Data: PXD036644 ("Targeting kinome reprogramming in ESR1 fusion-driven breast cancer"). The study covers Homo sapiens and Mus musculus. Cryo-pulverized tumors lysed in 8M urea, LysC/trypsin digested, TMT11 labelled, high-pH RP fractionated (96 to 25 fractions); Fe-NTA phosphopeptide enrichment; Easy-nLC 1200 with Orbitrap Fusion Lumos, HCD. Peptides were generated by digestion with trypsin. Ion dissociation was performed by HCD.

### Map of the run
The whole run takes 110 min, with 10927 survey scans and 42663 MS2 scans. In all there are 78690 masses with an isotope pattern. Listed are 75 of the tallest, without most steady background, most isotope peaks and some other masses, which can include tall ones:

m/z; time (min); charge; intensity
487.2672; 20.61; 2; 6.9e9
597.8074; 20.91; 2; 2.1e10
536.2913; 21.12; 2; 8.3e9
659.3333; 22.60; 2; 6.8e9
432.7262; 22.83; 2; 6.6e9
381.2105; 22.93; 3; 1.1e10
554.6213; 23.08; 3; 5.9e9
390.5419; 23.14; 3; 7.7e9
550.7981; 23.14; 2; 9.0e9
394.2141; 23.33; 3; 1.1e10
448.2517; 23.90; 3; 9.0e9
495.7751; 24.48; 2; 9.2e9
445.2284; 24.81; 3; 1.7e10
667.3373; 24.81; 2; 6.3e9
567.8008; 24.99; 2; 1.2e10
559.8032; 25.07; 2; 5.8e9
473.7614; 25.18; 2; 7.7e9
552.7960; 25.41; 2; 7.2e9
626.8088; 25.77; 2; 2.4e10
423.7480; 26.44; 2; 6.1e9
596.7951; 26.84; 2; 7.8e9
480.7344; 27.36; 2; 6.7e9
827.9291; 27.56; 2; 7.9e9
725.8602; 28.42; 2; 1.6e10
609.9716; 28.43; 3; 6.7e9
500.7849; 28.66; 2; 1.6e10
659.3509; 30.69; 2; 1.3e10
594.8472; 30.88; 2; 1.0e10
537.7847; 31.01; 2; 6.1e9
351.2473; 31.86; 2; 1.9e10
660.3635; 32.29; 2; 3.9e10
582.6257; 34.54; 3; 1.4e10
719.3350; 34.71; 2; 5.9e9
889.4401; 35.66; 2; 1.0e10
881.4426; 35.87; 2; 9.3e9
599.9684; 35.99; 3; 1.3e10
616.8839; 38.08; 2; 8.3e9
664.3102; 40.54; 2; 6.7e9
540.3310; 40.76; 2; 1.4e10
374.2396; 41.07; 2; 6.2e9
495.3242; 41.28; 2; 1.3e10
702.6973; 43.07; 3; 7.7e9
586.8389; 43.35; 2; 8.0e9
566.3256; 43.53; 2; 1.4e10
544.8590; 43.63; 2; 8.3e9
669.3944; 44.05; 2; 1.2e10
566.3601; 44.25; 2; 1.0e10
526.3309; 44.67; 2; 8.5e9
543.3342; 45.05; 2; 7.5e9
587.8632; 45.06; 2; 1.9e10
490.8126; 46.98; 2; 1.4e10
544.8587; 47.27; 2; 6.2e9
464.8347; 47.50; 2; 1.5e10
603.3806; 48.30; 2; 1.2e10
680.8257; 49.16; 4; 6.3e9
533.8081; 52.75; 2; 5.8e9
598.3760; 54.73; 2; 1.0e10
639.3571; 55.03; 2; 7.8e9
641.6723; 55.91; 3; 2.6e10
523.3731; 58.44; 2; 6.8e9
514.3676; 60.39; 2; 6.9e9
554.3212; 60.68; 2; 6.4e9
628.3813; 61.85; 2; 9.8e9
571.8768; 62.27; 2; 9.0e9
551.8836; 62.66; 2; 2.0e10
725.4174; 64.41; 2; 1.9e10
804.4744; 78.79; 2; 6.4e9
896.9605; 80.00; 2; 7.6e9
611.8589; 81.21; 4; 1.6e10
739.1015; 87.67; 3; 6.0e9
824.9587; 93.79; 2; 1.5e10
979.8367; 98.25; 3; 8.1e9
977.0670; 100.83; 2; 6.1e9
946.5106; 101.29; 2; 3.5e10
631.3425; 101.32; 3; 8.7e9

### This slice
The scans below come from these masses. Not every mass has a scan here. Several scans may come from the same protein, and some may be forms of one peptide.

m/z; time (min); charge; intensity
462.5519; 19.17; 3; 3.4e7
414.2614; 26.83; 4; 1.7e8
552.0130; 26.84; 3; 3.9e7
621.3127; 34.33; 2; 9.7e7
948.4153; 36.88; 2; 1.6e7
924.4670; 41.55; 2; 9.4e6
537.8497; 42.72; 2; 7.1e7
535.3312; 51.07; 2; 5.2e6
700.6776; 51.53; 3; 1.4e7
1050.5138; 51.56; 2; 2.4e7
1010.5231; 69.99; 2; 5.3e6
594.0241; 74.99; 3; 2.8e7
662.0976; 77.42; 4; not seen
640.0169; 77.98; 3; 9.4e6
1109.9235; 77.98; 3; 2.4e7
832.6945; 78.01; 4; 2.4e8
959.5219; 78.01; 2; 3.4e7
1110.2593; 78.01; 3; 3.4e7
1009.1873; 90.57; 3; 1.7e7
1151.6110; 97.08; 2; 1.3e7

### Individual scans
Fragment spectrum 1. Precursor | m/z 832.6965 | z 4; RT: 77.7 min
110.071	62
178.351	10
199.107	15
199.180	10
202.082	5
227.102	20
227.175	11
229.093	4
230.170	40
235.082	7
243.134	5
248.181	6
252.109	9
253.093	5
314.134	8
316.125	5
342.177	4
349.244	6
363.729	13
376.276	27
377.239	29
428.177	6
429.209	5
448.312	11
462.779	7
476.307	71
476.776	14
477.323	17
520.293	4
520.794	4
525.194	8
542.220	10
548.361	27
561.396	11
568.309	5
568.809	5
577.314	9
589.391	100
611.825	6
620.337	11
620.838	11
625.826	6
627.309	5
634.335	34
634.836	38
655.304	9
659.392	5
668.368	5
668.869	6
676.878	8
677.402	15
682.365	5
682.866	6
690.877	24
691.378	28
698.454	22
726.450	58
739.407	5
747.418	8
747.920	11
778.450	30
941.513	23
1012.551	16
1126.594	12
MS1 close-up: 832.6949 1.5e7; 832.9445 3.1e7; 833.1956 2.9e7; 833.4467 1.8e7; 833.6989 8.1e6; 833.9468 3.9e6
Best match: (tmt)-FVIHPESNNLIIIETDHNAYTEATK(tmt)
Reliability: high
Matched peaks: y1 (376.276), y2 (477.323), y3 (548.361), y4 (677.402), y5 (778.450), y6 (941.513), y7 (1012.551), y8 (1126.594), b1 (377.239), b2 (476.307), b3 (589.391), b4 (726.450), b4^2 (363.729), b6^2 (476.776), b7^2 (520.293), b8^2 (577.314), b9^2 (634.335), b10^2 (690.877), b11^2 (747.418), y4-H2O (659.392), b8-H2O^2 (568.309), b9-NH3^2 (625.826), b10-NH3^2 (682.365), a1 (349.244), a2 (448.312), a3 (561.396), a4 (698.454), int(PE-CO) (199.107), int(LI-CO) (199.180), int(SN) (202.082), int(PE) (227.102), int(LI) (227.175), int(NN) (229.093), int(IE) (243.134), int(HN) (252.109), int(DH) (253.093), int(PES) (314.134), int(SNN) (316.125), int(NNL) (342.177), int(PESN) (428.177), int(SNNL) (429.209), int(PESNN) (542.220), int(PESNNL) (655.304), imm H (110.071), intact tag (230.170), b7^2 13C (520.794), b8-H2O^2 13C (568.809), b9^2 13C (634.836), b10-NH3^2 13C (682.866), b10^2 13C (691.378), b11^2 13C (747.920)

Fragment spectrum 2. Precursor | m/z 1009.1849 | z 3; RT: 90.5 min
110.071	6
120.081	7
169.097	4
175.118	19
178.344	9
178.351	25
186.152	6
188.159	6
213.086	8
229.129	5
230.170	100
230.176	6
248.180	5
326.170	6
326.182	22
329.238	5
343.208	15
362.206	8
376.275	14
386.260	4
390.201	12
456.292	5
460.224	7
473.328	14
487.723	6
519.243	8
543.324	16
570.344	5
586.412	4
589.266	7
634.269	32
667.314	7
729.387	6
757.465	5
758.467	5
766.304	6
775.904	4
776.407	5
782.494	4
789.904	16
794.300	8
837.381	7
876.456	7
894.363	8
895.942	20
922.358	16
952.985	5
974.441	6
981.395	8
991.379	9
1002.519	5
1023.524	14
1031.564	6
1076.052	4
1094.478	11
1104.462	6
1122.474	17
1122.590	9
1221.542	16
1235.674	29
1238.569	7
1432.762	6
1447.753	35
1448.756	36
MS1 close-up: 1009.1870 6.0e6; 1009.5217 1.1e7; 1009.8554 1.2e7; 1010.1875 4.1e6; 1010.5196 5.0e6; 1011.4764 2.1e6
Best match: (tmt)-C(cam)EDC(cam)QSLVK(tmt)PDIVFFGESLPAR
Reliability: high
Matched peaks: y1 (175.118), y3 (343.208), y4 (456.292), y5 (543.324), y7 (729.387), y8 (876.456), y9 (1023.524), y10 (1122.590), y11 (1235.674), y13 (1447.753), b1 (390.201), b2 (519.243), b3 (634.269), b4 (794.300), b5 (922.358), b7 (1122.474), b8 (1221.542), b9^2 (789.904), b11^2 (895.942), y2-NH3 (229.129), y3-NH3 (326.182), b6-H2O (991.379), b7-H2O (1104.462), a1 (362.206), a4 (766.304), a5 (894.363), a7 (1094.478), int(PA) (169.097), int(PD) (213.086), int(PDI) (326.170), int(K(tmt)PD) (570.344), imm F (120.081), intact tag (230.170), y13 13C (1448.756)

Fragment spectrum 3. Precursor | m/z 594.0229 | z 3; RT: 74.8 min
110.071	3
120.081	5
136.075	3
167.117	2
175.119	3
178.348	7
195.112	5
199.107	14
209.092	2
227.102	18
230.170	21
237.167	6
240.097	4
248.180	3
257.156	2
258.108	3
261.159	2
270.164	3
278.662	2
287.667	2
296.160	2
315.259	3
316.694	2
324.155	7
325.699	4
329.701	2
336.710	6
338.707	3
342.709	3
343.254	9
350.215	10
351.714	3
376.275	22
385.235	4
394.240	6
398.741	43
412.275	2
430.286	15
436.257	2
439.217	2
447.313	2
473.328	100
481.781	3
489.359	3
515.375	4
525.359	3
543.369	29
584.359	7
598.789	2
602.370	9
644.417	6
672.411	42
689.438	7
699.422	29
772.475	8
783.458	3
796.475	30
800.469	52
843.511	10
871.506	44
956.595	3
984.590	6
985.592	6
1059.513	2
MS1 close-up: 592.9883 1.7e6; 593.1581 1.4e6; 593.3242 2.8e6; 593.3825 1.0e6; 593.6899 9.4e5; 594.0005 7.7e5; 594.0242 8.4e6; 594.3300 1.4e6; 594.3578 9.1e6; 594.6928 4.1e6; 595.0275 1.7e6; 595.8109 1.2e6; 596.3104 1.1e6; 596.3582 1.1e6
Best match: (tmt)-LSLEQALPPEPK(tmt)
Reliability: high
Matched peaks: y1 (376.275), y2 (473.328), y2^2 (237.167), y3 (602.370), y4 (699.422), y4^2 (350.215), y5 (796.475), y5^2 (398.741), b1 (343.254), b2 (430.286), b3 (543.369), b4 (672.411), b5 (800.469), b6 (871.506), b7 (984.590), y3-H2O (584.359), b2-H2O (412.275), b3-H2O (525.359), a1 (315.259), a3 (515.375), a4 (644.417), a5 (772.475), a6 (843.511), a7 (956.595), int(PP-CO) (167.117), int(PP) (195.112), int(PE-CO) (199.107), int(PE-H2O) (209.092), int(PE) (227.102), int(EQ-H2O) (240.097), int(EQ) (258.108), int(PPE) (324.155), intact tag (230.170), b7 13C (985.592)

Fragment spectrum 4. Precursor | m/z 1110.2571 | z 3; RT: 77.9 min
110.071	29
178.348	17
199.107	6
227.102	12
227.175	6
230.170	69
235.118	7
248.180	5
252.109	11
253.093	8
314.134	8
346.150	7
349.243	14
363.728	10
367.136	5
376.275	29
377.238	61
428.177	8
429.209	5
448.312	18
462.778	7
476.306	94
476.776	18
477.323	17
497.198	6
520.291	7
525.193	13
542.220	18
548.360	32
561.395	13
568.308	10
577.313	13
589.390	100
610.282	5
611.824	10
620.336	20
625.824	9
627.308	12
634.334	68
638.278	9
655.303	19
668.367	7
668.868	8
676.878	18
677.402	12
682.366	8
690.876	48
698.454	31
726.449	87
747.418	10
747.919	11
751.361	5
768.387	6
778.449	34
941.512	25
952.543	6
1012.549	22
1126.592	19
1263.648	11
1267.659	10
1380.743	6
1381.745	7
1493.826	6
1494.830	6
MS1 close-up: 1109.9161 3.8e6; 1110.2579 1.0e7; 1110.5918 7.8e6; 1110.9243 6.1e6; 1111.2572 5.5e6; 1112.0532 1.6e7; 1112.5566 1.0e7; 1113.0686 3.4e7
Best match: (tmt)-FVIHPESNNLIIIETDHNAYTEATK(tmt) selected as M+1
Reliability: high
Matched peaks: y1 (376.275), y2 (477.323), y3 (548.360), y4 (677.402), y5 (778.449), y6 (941.512), y7 (1012.549), y8 (1126.592), y9 (1263.648), b1 (377.238), b2 (476.306), b3 (589.390), b4 (726.449), b4^2 (363.728), b6 (952.543), b6^2 (476.776), b7^2 (520.291), b8^2 (577.313), b9 (1267.659), b9^2 (634.334), b10 (1380.743), b10^2 (690.876), b11 (1493.826), b11^2 (747.418), b8-H2O^2 (568.308), b9-NH3^2 (625.824), b10-NH3^2 (682.366), a1 (349.243), a2 (448.312), a3 (561.395), a4 (698.454), int(PE-CO) (199.107), int(PE) (227.102), int(LI) (227.175), int(HP) (235.118), int(HN) (252.109), int(DH) (253.093), int(PES) (314.134), int(DHN) (367.136), int(PESN) (428.177), int(SNNL) (429.209), int(PESNN) (542.220), int(PESNNL) (655.303), imm H (110.071), intact tag (230.170), b11^2 13C (747.919), b10 13C (1381.745), b11 13C (1494.830)

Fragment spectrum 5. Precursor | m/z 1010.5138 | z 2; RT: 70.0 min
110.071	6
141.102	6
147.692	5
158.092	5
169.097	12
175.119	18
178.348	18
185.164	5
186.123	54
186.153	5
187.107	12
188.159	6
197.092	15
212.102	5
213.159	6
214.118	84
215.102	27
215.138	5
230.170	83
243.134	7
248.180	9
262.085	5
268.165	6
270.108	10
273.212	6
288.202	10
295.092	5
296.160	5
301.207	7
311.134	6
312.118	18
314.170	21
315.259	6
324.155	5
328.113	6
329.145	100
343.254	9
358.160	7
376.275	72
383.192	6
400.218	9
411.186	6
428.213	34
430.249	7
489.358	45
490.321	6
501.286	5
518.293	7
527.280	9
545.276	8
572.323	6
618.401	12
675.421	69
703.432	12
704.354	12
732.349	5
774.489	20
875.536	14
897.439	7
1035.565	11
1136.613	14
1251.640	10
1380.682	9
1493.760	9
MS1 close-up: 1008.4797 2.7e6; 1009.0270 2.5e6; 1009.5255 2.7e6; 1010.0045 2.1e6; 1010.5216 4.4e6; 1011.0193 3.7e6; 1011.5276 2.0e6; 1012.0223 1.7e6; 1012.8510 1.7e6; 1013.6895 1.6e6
Best match: NVDVVLEDTC(cam)TVGEIK(tmt)
Reliability: fairly high
Matched peaks: y1 (376.275), y2 (489.358), y3 (618.401), y4 (675.421), y5 (774.489), y6 (875.536), y7 (1035.565), y8 (1136.613), y9 (1251.640), y10 (1380.682), y11 (1493.760), b2 (214.118), b3 (329.145), b4 (428.213), b5 (527.280), b2-NH3 (197.092), b3-H2O (311.134), b3-NH3 (312.118), b4-NH3 (411.186), a2 (186.123), a4 (400.218), int(VL-CO) (185.164), int(VD-CO) (187.107), int(VL) (213.159), int(VD) (215.102), int(LE-CO) (215.138), int(LE) (243.134), int(TC(cam)) (262.085), int(VDV) (314.170), int(LED) (358.160), intact tag (230.170)

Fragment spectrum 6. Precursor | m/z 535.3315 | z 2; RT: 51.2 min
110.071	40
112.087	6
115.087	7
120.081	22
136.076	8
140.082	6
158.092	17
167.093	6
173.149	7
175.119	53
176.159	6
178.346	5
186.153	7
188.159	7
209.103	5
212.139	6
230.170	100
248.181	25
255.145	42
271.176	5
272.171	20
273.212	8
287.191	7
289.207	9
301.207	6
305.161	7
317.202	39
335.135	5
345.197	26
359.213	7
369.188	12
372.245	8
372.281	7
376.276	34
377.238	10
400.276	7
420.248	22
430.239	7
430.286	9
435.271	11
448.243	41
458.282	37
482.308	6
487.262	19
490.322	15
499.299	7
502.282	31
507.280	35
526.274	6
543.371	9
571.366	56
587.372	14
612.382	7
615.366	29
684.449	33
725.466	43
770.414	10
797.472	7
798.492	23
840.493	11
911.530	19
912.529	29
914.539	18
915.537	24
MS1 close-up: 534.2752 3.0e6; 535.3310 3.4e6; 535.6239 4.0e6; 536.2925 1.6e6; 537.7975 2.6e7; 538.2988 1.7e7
Best match: (tmt)-DLILNPR
Reliability: high
Matched peaks: y1 (175.119), y2 (272.171), y4 (499.299), y5 (612.382), y6 (725.466), b1 (345.197), b2 (458.282), b3 (571.366), b4 (684.449), b5 (798.492), y1-NH3 (158.092), y2-NH3 (255.145), y3-NH3 (369.188), a1 (317.202), a2 (430.286), a3 (543.371), imm R-NH3 (112.087), intact tag (230.170)

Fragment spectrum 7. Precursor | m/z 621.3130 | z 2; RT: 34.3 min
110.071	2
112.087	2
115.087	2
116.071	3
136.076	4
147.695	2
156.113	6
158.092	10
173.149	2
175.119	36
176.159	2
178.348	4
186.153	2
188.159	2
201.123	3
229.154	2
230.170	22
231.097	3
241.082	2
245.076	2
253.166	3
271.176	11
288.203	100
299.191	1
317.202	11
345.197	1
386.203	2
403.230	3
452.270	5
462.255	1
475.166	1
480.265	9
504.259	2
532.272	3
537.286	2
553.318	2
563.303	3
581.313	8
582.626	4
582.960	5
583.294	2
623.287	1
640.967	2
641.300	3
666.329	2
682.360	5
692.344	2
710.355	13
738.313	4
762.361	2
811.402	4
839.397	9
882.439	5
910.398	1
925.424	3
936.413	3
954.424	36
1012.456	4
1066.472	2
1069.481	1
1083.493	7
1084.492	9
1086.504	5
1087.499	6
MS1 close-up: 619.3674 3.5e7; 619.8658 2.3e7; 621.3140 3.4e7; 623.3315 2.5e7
Best match: (tmt)-SYTEEDLR
Reliability: high
Matched peaks: y1 (175.119), y2 (288.203), y3 (403.230), y4 (532.272), y6 (762.361), y7 (925.424), b1 (317.202), b2 (480.265), b3 (581.313), b4 (710.355), b5 (839.397), b6 (954.424), y1-NH3 (158.092), y2-NH3 (271.176), y3-NH3 (386.203), b2-H2O (462.255), b3-H2O (563.303), b4-H2O (692.344), b6-H2O (936.413), a2 (452.270), a3 (553.318), a4 (682.360), a5 (811.402), int(TE) (231.097), int(ED) (245.076), int(TEED) (475.166), imm R-NH3 (112.087), imm Y (136.076), intact tag (230.170)

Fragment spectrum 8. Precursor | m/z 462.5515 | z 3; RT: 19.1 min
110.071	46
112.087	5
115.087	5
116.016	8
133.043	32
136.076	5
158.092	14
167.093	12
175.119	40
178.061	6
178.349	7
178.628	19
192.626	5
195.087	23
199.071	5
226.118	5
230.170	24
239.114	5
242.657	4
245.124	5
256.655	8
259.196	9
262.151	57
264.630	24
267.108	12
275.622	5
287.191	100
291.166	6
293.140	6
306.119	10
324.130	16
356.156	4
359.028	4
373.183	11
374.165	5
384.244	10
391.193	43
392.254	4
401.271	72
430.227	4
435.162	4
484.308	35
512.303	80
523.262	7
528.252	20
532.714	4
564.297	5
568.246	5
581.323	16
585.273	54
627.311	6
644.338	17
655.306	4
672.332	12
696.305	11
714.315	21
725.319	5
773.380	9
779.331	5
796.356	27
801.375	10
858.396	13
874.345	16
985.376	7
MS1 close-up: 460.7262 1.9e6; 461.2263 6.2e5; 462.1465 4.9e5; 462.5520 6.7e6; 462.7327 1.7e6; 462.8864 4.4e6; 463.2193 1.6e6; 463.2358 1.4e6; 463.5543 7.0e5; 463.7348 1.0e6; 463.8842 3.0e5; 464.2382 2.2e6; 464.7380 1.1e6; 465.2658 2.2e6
Best match: (tmt)-GPQC(cam)EGHESR
Reliability: high
Matched peaks: y1 (175.119), y2 (262.151), y3 (391.193), y4 (528.252), y4^2 (264.630), y5 (585.273), y5^2 (293.140), y6 (714.315), y7 (874.345), b1 (287.191), b2 (384.244), b3 (512.303), b4 (672.332), b5 (801.375), b6 (858.396), y1-NH3 (158.092), y2-NH3 (245.124), y3-H2O (373.183), y3-NH3 (374.165), y5-NH3 (568.246), y6-H2O (696.305), y8-NH3 (985.376), b4-NH3 (655.306), a1 (259.196), a3 (484.308), a4 (644.338), a5 (773.380), int(GH-CO) (167.093), int(GH) (195.087), int(PQ) (226.118), int(HE-CO) (239.114), int(HE) (267.108), int(EGH-H2O) (306.119), int(EGH) (324.130), imm H (110.071), imm R-NH3 (112.087), imm C(cam) (133.043), intact tag (230.170)

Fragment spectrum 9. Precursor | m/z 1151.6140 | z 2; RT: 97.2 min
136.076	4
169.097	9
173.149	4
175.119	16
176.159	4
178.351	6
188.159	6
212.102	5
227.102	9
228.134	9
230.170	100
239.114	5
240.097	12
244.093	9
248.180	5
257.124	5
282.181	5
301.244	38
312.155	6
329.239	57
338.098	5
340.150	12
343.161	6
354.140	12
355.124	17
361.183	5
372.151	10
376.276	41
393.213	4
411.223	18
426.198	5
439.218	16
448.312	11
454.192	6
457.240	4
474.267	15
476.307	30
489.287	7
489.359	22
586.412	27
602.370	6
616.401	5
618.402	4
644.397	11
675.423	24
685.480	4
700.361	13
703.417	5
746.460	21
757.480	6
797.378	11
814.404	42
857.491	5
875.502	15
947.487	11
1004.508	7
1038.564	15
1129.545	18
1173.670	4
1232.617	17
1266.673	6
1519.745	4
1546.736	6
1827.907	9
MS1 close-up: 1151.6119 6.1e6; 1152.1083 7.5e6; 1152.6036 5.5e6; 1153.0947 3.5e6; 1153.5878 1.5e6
Best match: (tmt)-VFPALSTLDLSDNPELGER
Reliability: fairly high
Matched peaks: y1 (175.119), y3 (361.183), y4 (474.267), y6 (700.361), y7 (814.404), y10 (1129.545), b1 (329.239), b2 (476.307), b4 (644.397), b5 (757.480), b9 (1173.670), y4-NH3 (457.240), y7-NH3 (797.378), a1 (301.244), a2 (448.312), a4 (616.401), int(PAL) (282.181), intact tag (230.170)

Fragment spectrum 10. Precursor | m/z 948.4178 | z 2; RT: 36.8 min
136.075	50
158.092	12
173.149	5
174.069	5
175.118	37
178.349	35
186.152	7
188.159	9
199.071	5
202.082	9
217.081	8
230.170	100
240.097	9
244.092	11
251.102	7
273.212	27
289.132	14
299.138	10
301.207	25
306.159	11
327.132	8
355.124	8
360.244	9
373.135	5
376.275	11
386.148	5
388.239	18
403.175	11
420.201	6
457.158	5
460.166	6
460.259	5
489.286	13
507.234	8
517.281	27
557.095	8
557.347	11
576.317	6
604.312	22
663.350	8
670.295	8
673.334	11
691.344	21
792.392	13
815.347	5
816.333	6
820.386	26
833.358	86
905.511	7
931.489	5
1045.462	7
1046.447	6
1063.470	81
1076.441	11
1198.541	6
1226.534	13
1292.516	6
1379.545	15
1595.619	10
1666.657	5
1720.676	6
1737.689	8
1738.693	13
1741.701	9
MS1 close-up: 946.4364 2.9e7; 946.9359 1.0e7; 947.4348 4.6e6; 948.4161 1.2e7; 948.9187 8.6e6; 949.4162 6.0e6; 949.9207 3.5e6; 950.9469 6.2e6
Best match: (tmt)-ASESSEQDYYSNMR
Reliability: high
Matched peaks: y1 (175.118), y2 (306.159), y3 (420.201), y4 (507.234), y5 (670.295), y6 (833.358), y8 (1076.441), y10 (1292.516), y11 (1379.545), y13 (1595.619), b1 (301.207), b2 (388.239), b3 (517.281), b4 (604.312), b5 (691.344), b6 (820.386), b8 (1063.470), b9 (1226.534), y1-NH3 (158.092), y2-NH3 (289.132), y3-NH3 (403.175), y6-H2O (815.347), y6-NH3 (816.333), b5-H2O (673.334), b8-H2O (1045.462), b8-NH3 (1046.447), a1 (273.212), a2 (360.244), a3 (489.286), a4 (576.317), a5 (663.350), a6 (792.392), a9 (1198.541), int(SE-H2O) (199.071), int(SN) (202.082), int(SE) (217.081), int(QD) (244.092), int(YS) (251.102), int(YY-CO) (299.138), int(YY) (327.132), int(EQD-H2O) (355.124), int(EQD) (373.135), int(SEQD) (460.166), imm Y (136.075), intact tag (230.170)

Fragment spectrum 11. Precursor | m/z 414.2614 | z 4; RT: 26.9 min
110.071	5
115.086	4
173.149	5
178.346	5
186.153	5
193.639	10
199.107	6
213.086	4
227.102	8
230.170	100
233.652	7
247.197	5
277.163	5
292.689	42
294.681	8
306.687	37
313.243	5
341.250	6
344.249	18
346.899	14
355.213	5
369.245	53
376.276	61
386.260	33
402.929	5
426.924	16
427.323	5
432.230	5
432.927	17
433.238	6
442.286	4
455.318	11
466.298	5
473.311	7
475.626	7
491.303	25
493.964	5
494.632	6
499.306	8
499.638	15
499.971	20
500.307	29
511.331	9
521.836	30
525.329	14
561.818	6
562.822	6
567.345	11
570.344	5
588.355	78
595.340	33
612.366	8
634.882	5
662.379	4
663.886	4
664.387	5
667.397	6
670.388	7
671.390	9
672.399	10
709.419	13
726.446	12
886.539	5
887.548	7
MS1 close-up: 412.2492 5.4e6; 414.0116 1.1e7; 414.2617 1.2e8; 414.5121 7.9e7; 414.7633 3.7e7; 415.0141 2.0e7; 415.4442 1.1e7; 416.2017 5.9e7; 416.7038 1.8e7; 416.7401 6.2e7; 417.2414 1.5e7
Best match: (tmt)-RPEPK(tmt)PDK(tmt)
Reliability: high
Matched peaks: y1 (376.276), y2 (491.303), y3 (588.355), y3^2 (294.681), y4^2 (473.311), y5^2 (521.836), y7^2 (634.882), b1^2 (193.639), b3 (612.366), b3^2 (306.687), b4 (709.419), b4^2 (355.213), b7^3 (426.924), y3-H2O (570.344), b2-NH3 (466.298), b2-NH3^2 (233.652), b3-NH3 (595.340), b5-NH3^2 (525.329), int(PK(tmt)PD) (667.397), intact tag (230.170)

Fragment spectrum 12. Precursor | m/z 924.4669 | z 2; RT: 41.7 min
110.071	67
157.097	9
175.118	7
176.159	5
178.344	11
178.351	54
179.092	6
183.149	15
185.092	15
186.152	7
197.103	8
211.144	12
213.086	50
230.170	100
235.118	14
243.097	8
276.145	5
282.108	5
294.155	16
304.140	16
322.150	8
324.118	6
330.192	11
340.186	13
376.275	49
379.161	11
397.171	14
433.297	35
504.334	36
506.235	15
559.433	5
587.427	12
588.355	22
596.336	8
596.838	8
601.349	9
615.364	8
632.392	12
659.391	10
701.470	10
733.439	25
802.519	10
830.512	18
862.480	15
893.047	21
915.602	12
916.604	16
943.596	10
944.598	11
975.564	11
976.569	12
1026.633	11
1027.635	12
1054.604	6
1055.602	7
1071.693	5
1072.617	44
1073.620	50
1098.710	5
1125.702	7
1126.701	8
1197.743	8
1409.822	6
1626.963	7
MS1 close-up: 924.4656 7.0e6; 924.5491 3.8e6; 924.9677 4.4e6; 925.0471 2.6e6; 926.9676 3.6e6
Best match: (ac)-AEPDPSHPLETQAGK(tmt)
Reliability: high
Matched peaks: y1 (376.275), y2 (433.297), y3 (504.334), y4 (632.392), y5 (733.439), y6 (862.480), y7 (975.564), y8 (1072.617), b2 (243.097), y4-NH3 (615.364), y8-H2O (1054.604), y9-H2O^2 (596.336), int(PSH-H2O) (304.140), int(PSH) (322.150), int(PLE) (340.186), int(PDPS) (397.171), imm H (110.071), intact tag (230.170), y9-H2O^2 13C (596.838), y7 13C (976.569), y8-H2O 13C (1055.602), y8 13C (1073.620)

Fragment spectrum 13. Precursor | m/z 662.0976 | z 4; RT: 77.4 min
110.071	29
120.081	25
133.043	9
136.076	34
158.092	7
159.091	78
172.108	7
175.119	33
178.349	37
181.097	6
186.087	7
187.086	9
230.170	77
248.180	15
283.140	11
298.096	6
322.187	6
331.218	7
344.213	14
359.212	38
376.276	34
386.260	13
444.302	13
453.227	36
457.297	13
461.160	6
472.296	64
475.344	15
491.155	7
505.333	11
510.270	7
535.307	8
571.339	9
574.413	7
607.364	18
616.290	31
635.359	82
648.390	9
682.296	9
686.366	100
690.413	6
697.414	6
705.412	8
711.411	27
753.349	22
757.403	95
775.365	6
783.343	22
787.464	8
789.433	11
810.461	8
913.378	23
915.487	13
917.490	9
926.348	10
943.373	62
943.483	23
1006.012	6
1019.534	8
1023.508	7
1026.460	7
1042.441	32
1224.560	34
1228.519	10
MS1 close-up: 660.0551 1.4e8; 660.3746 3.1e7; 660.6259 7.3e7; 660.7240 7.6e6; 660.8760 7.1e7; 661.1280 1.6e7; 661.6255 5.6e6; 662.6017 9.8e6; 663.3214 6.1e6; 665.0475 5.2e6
Best match: (tmt)-ELYPGQFK(tmt)PTIC(cam)HYFMR
Reliability: high
Matched peaks: y1 (175.119), y3 (453.227), y4 (616.290), y5 (753.349), y6 (913.378), y7 (1026.460), y9 (1224.560), y14^2 (1006.012), b1 (359.212), b2 (472.296), b3 (635.359), b5 (789.433), b6 (917.490), b8^2 (711.411), b10^2 (810.461), y1-NH3 (158.092), a1 (331.218), a2 (444.302), a3 (607.364), int(PGQ) (283.140), int(C(cam)HY) (461.160), int(GQFK(tmt)) (690.413), int(PGQFK(tmt)) (787.464), imm H (110.071), imm F (120.081), imm C(cam) (133.043), imm Y (136.076), intact tag (230.170)

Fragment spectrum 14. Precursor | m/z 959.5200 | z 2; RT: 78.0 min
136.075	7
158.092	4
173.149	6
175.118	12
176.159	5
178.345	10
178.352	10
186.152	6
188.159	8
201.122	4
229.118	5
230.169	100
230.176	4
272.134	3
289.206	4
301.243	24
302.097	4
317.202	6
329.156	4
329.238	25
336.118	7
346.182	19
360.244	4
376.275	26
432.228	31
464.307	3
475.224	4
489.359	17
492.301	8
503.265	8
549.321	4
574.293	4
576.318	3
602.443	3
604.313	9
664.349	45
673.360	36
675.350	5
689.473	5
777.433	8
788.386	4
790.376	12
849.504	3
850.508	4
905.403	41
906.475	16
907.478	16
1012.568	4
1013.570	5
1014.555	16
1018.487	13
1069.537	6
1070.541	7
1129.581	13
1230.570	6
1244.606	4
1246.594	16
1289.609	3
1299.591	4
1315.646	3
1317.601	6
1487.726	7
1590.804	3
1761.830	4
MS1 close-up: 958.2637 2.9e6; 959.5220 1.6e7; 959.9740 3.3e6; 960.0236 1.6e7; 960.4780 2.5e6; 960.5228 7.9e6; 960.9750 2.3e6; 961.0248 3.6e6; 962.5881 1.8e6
Best match: (tmt)-VYGDIEYC(cam)SIIK(tmt)
Reliability: high
Matched peaks: y1 (376.275), y2 (489.359), y3 (602.443), y4 (689.473), y5 (849.504), y6 (1012.568), b1 (329.238), b2 (492.301), b3 (549.321), b4 (664.349), b5 (777.433), b6 (906.475), b7 (1069.537), a1 (301.243), a2 (464.307), int(YGD) (336.118), imm Y (136.075), intact tag (230.169), b6 13C (907.478), y6 13C (1013.570), b7 13C (1070.541)
Likely co-fragmented peptide: (tmt)-SDATADDLIDVVEGNR (2+), giving y1 (175.118), y3 (346.182), b2 (432.228), y4 (475.224), b3 (503.265), y5 (574.293), b4 (604.313), y6 (673.360), b5 (675.350), y7 (788.386), b6 (790.376), b7 (905.403), y9 (1014.555), b8 (1018.487), y10 (1129.581), y11 (1244.606), b10 (1246.594), y12 (1315.646), y14 (1487.726)

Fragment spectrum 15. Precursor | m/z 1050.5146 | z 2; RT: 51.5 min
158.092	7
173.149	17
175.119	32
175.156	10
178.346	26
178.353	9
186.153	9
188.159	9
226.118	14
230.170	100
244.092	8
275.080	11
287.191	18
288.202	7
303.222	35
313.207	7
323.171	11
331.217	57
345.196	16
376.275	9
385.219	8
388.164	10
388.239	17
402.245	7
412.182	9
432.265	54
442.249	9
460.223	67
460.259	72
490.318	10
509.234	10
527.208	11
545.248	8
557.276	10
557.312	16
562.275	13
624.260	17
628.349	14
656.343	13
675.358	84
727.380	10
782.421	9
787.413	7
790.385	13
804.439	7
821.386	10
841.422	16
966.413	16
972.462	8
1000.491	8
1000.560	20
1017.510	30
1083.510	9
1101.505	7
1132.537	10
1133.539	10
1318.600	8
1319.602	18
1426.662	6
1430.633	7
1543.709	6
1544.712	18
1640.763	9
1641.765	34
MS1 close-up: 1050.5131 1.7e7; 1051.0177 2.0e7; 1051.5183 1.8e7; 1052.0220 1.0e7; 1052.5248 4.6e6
Best match: (tmt)-TEPPQGEDQVDIC(cam)NLR
Reliability: high
Matched peaks: y1 (175.119), y2 (288.202), y3 (402.245), y4 (562.275), y5 (675.358), y6 (790.385), y8 (1017.510), y9 (1132.537), y11 (1318.600), y13 (1543.709), y14 (1640.763), b1 (331.217), b2 (460.259), b3 (557.312), b5 (782.421), b8 (1083.510), y1-NH3 (158.092), y3-NH3 (385.219), y4-NH3 (545.248), y8-NH3 (1000.491), b2-H2O (442.249), a1 (303.222), a2 (432.265), int(PQ) (226.118), int(DQ) (244.092), int(C(cam)N) (275.080), int(PPQ) (323.171), int(IC(cam)N) (388.164), int(PQGE) (412.182), int(PPQGE) (509.234), int(PQGED) (527.208), int(PPQGED) (624.260), intact tag (230.170), y9 13C (1133.539)

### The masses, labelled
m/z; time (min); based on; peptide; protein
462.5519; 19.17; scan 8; (tmt)-GPQC(cam)EGHESR; SH3PXD2B
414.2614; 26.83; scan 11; (tmt)-RPEPK(tmt)PDK(tmt); SH3PXD2B
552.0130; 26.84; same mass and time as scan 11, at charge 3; (tmt)-RPEPK(tmt)PDK(tmt); SH3PXD2B
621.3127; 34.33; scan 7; (tmt)-SYTEEDLR; RBM45
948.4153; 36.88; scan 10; (tmt)-ASESSEQDYYSNMR; RBM45
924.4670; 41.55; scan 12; (ac)-AEPDPSHPLETQAGK(tmt); SIRT2
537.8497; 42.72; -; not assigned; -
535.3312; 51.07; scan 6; (tmt)-DLILNPR; SF3B3
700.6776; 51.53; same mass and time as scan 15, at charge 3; (tmt)-TEPPQGEDQVDIC(cam)NLR; SH3PXD2B
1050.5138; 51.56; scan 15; (tmt)-TEPPQGEDQVDIC(cam)NLR; SH3PXD2B
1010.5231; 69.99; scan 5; NVDVVLEDTC(cam)TVGEIK(tmt); FAF1
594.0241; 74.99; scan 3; (tmt)-LSLEQALPPEPK(tmt); FAF1
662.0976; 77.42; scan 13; (tmt)-ELYPGQFK(tmt)PTIC(cam)HYFMR; SIRT2
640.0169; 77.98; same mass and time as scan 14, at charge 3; (tmt)-VYGDIEYC(cam)SIIK(tmt); RBM45
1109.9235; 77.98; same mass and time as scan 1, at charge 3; (tmt)-FVIHPESNNLIIIETDHNAYTEATK(tmt); SF3B3
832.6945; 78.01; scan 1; (tmt)-FVIHPESNNLIIIETDHNAYTEATK(tmt); SF3B3
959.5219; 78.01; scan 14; (tmt)-VYGDIEYC(cam)SIIK(tmt); RBM45
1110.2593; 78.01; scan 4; (tmt)-FVIHPESNNLIIIETDHNAYTEATK(tmt) selected as M+1; SF3B3
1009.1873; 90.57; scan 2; (tmt)-C(cam)EDC(cam)QSLVK(tmt)PDIVFFGESLPAR; SIRT2
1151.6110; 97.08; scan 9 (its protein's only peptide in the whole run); (tmt)-VFPALSTLDLSDNPELGER; Cd14 (rests on one peptide)

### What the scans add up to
- Scans 1, 4 and 6: 2 peptides of Splicing factor 3B subunit 3 (SF3B3, Q15393). These scans cover residues 788-812 and 912-918 of its 1217 residues.
- Scans 2, 12 and 13: 3 peptides of NAD-dependent protein deacetylase sirtuin-2 (SIRT2, Q8IXJ6). These scans cover residues 2-16, 137-153 and 221-242 of its 389 residues.
- Scans 3 and 5: 2 peptides of FAS-associated factor 1 (FAF1, Q9UNN5). These scans cover residues 111-126 and 555-566 of its 650 residues.
- Scans 7, 10 and 14: 3 peptides of RNA-binding protein 45 (RBM45, Q8IUH3). These scans cover residues 130-137, 142-153 and 196-209 of its 476 residues.
- Scans 8, 11 and 15: 3 peptides of SH3 and PX domain-containing protein 2B (SH3PXD2B, A1X283). These scans cover residues 577-584, 652-667 and 780-789 of its 911 residues.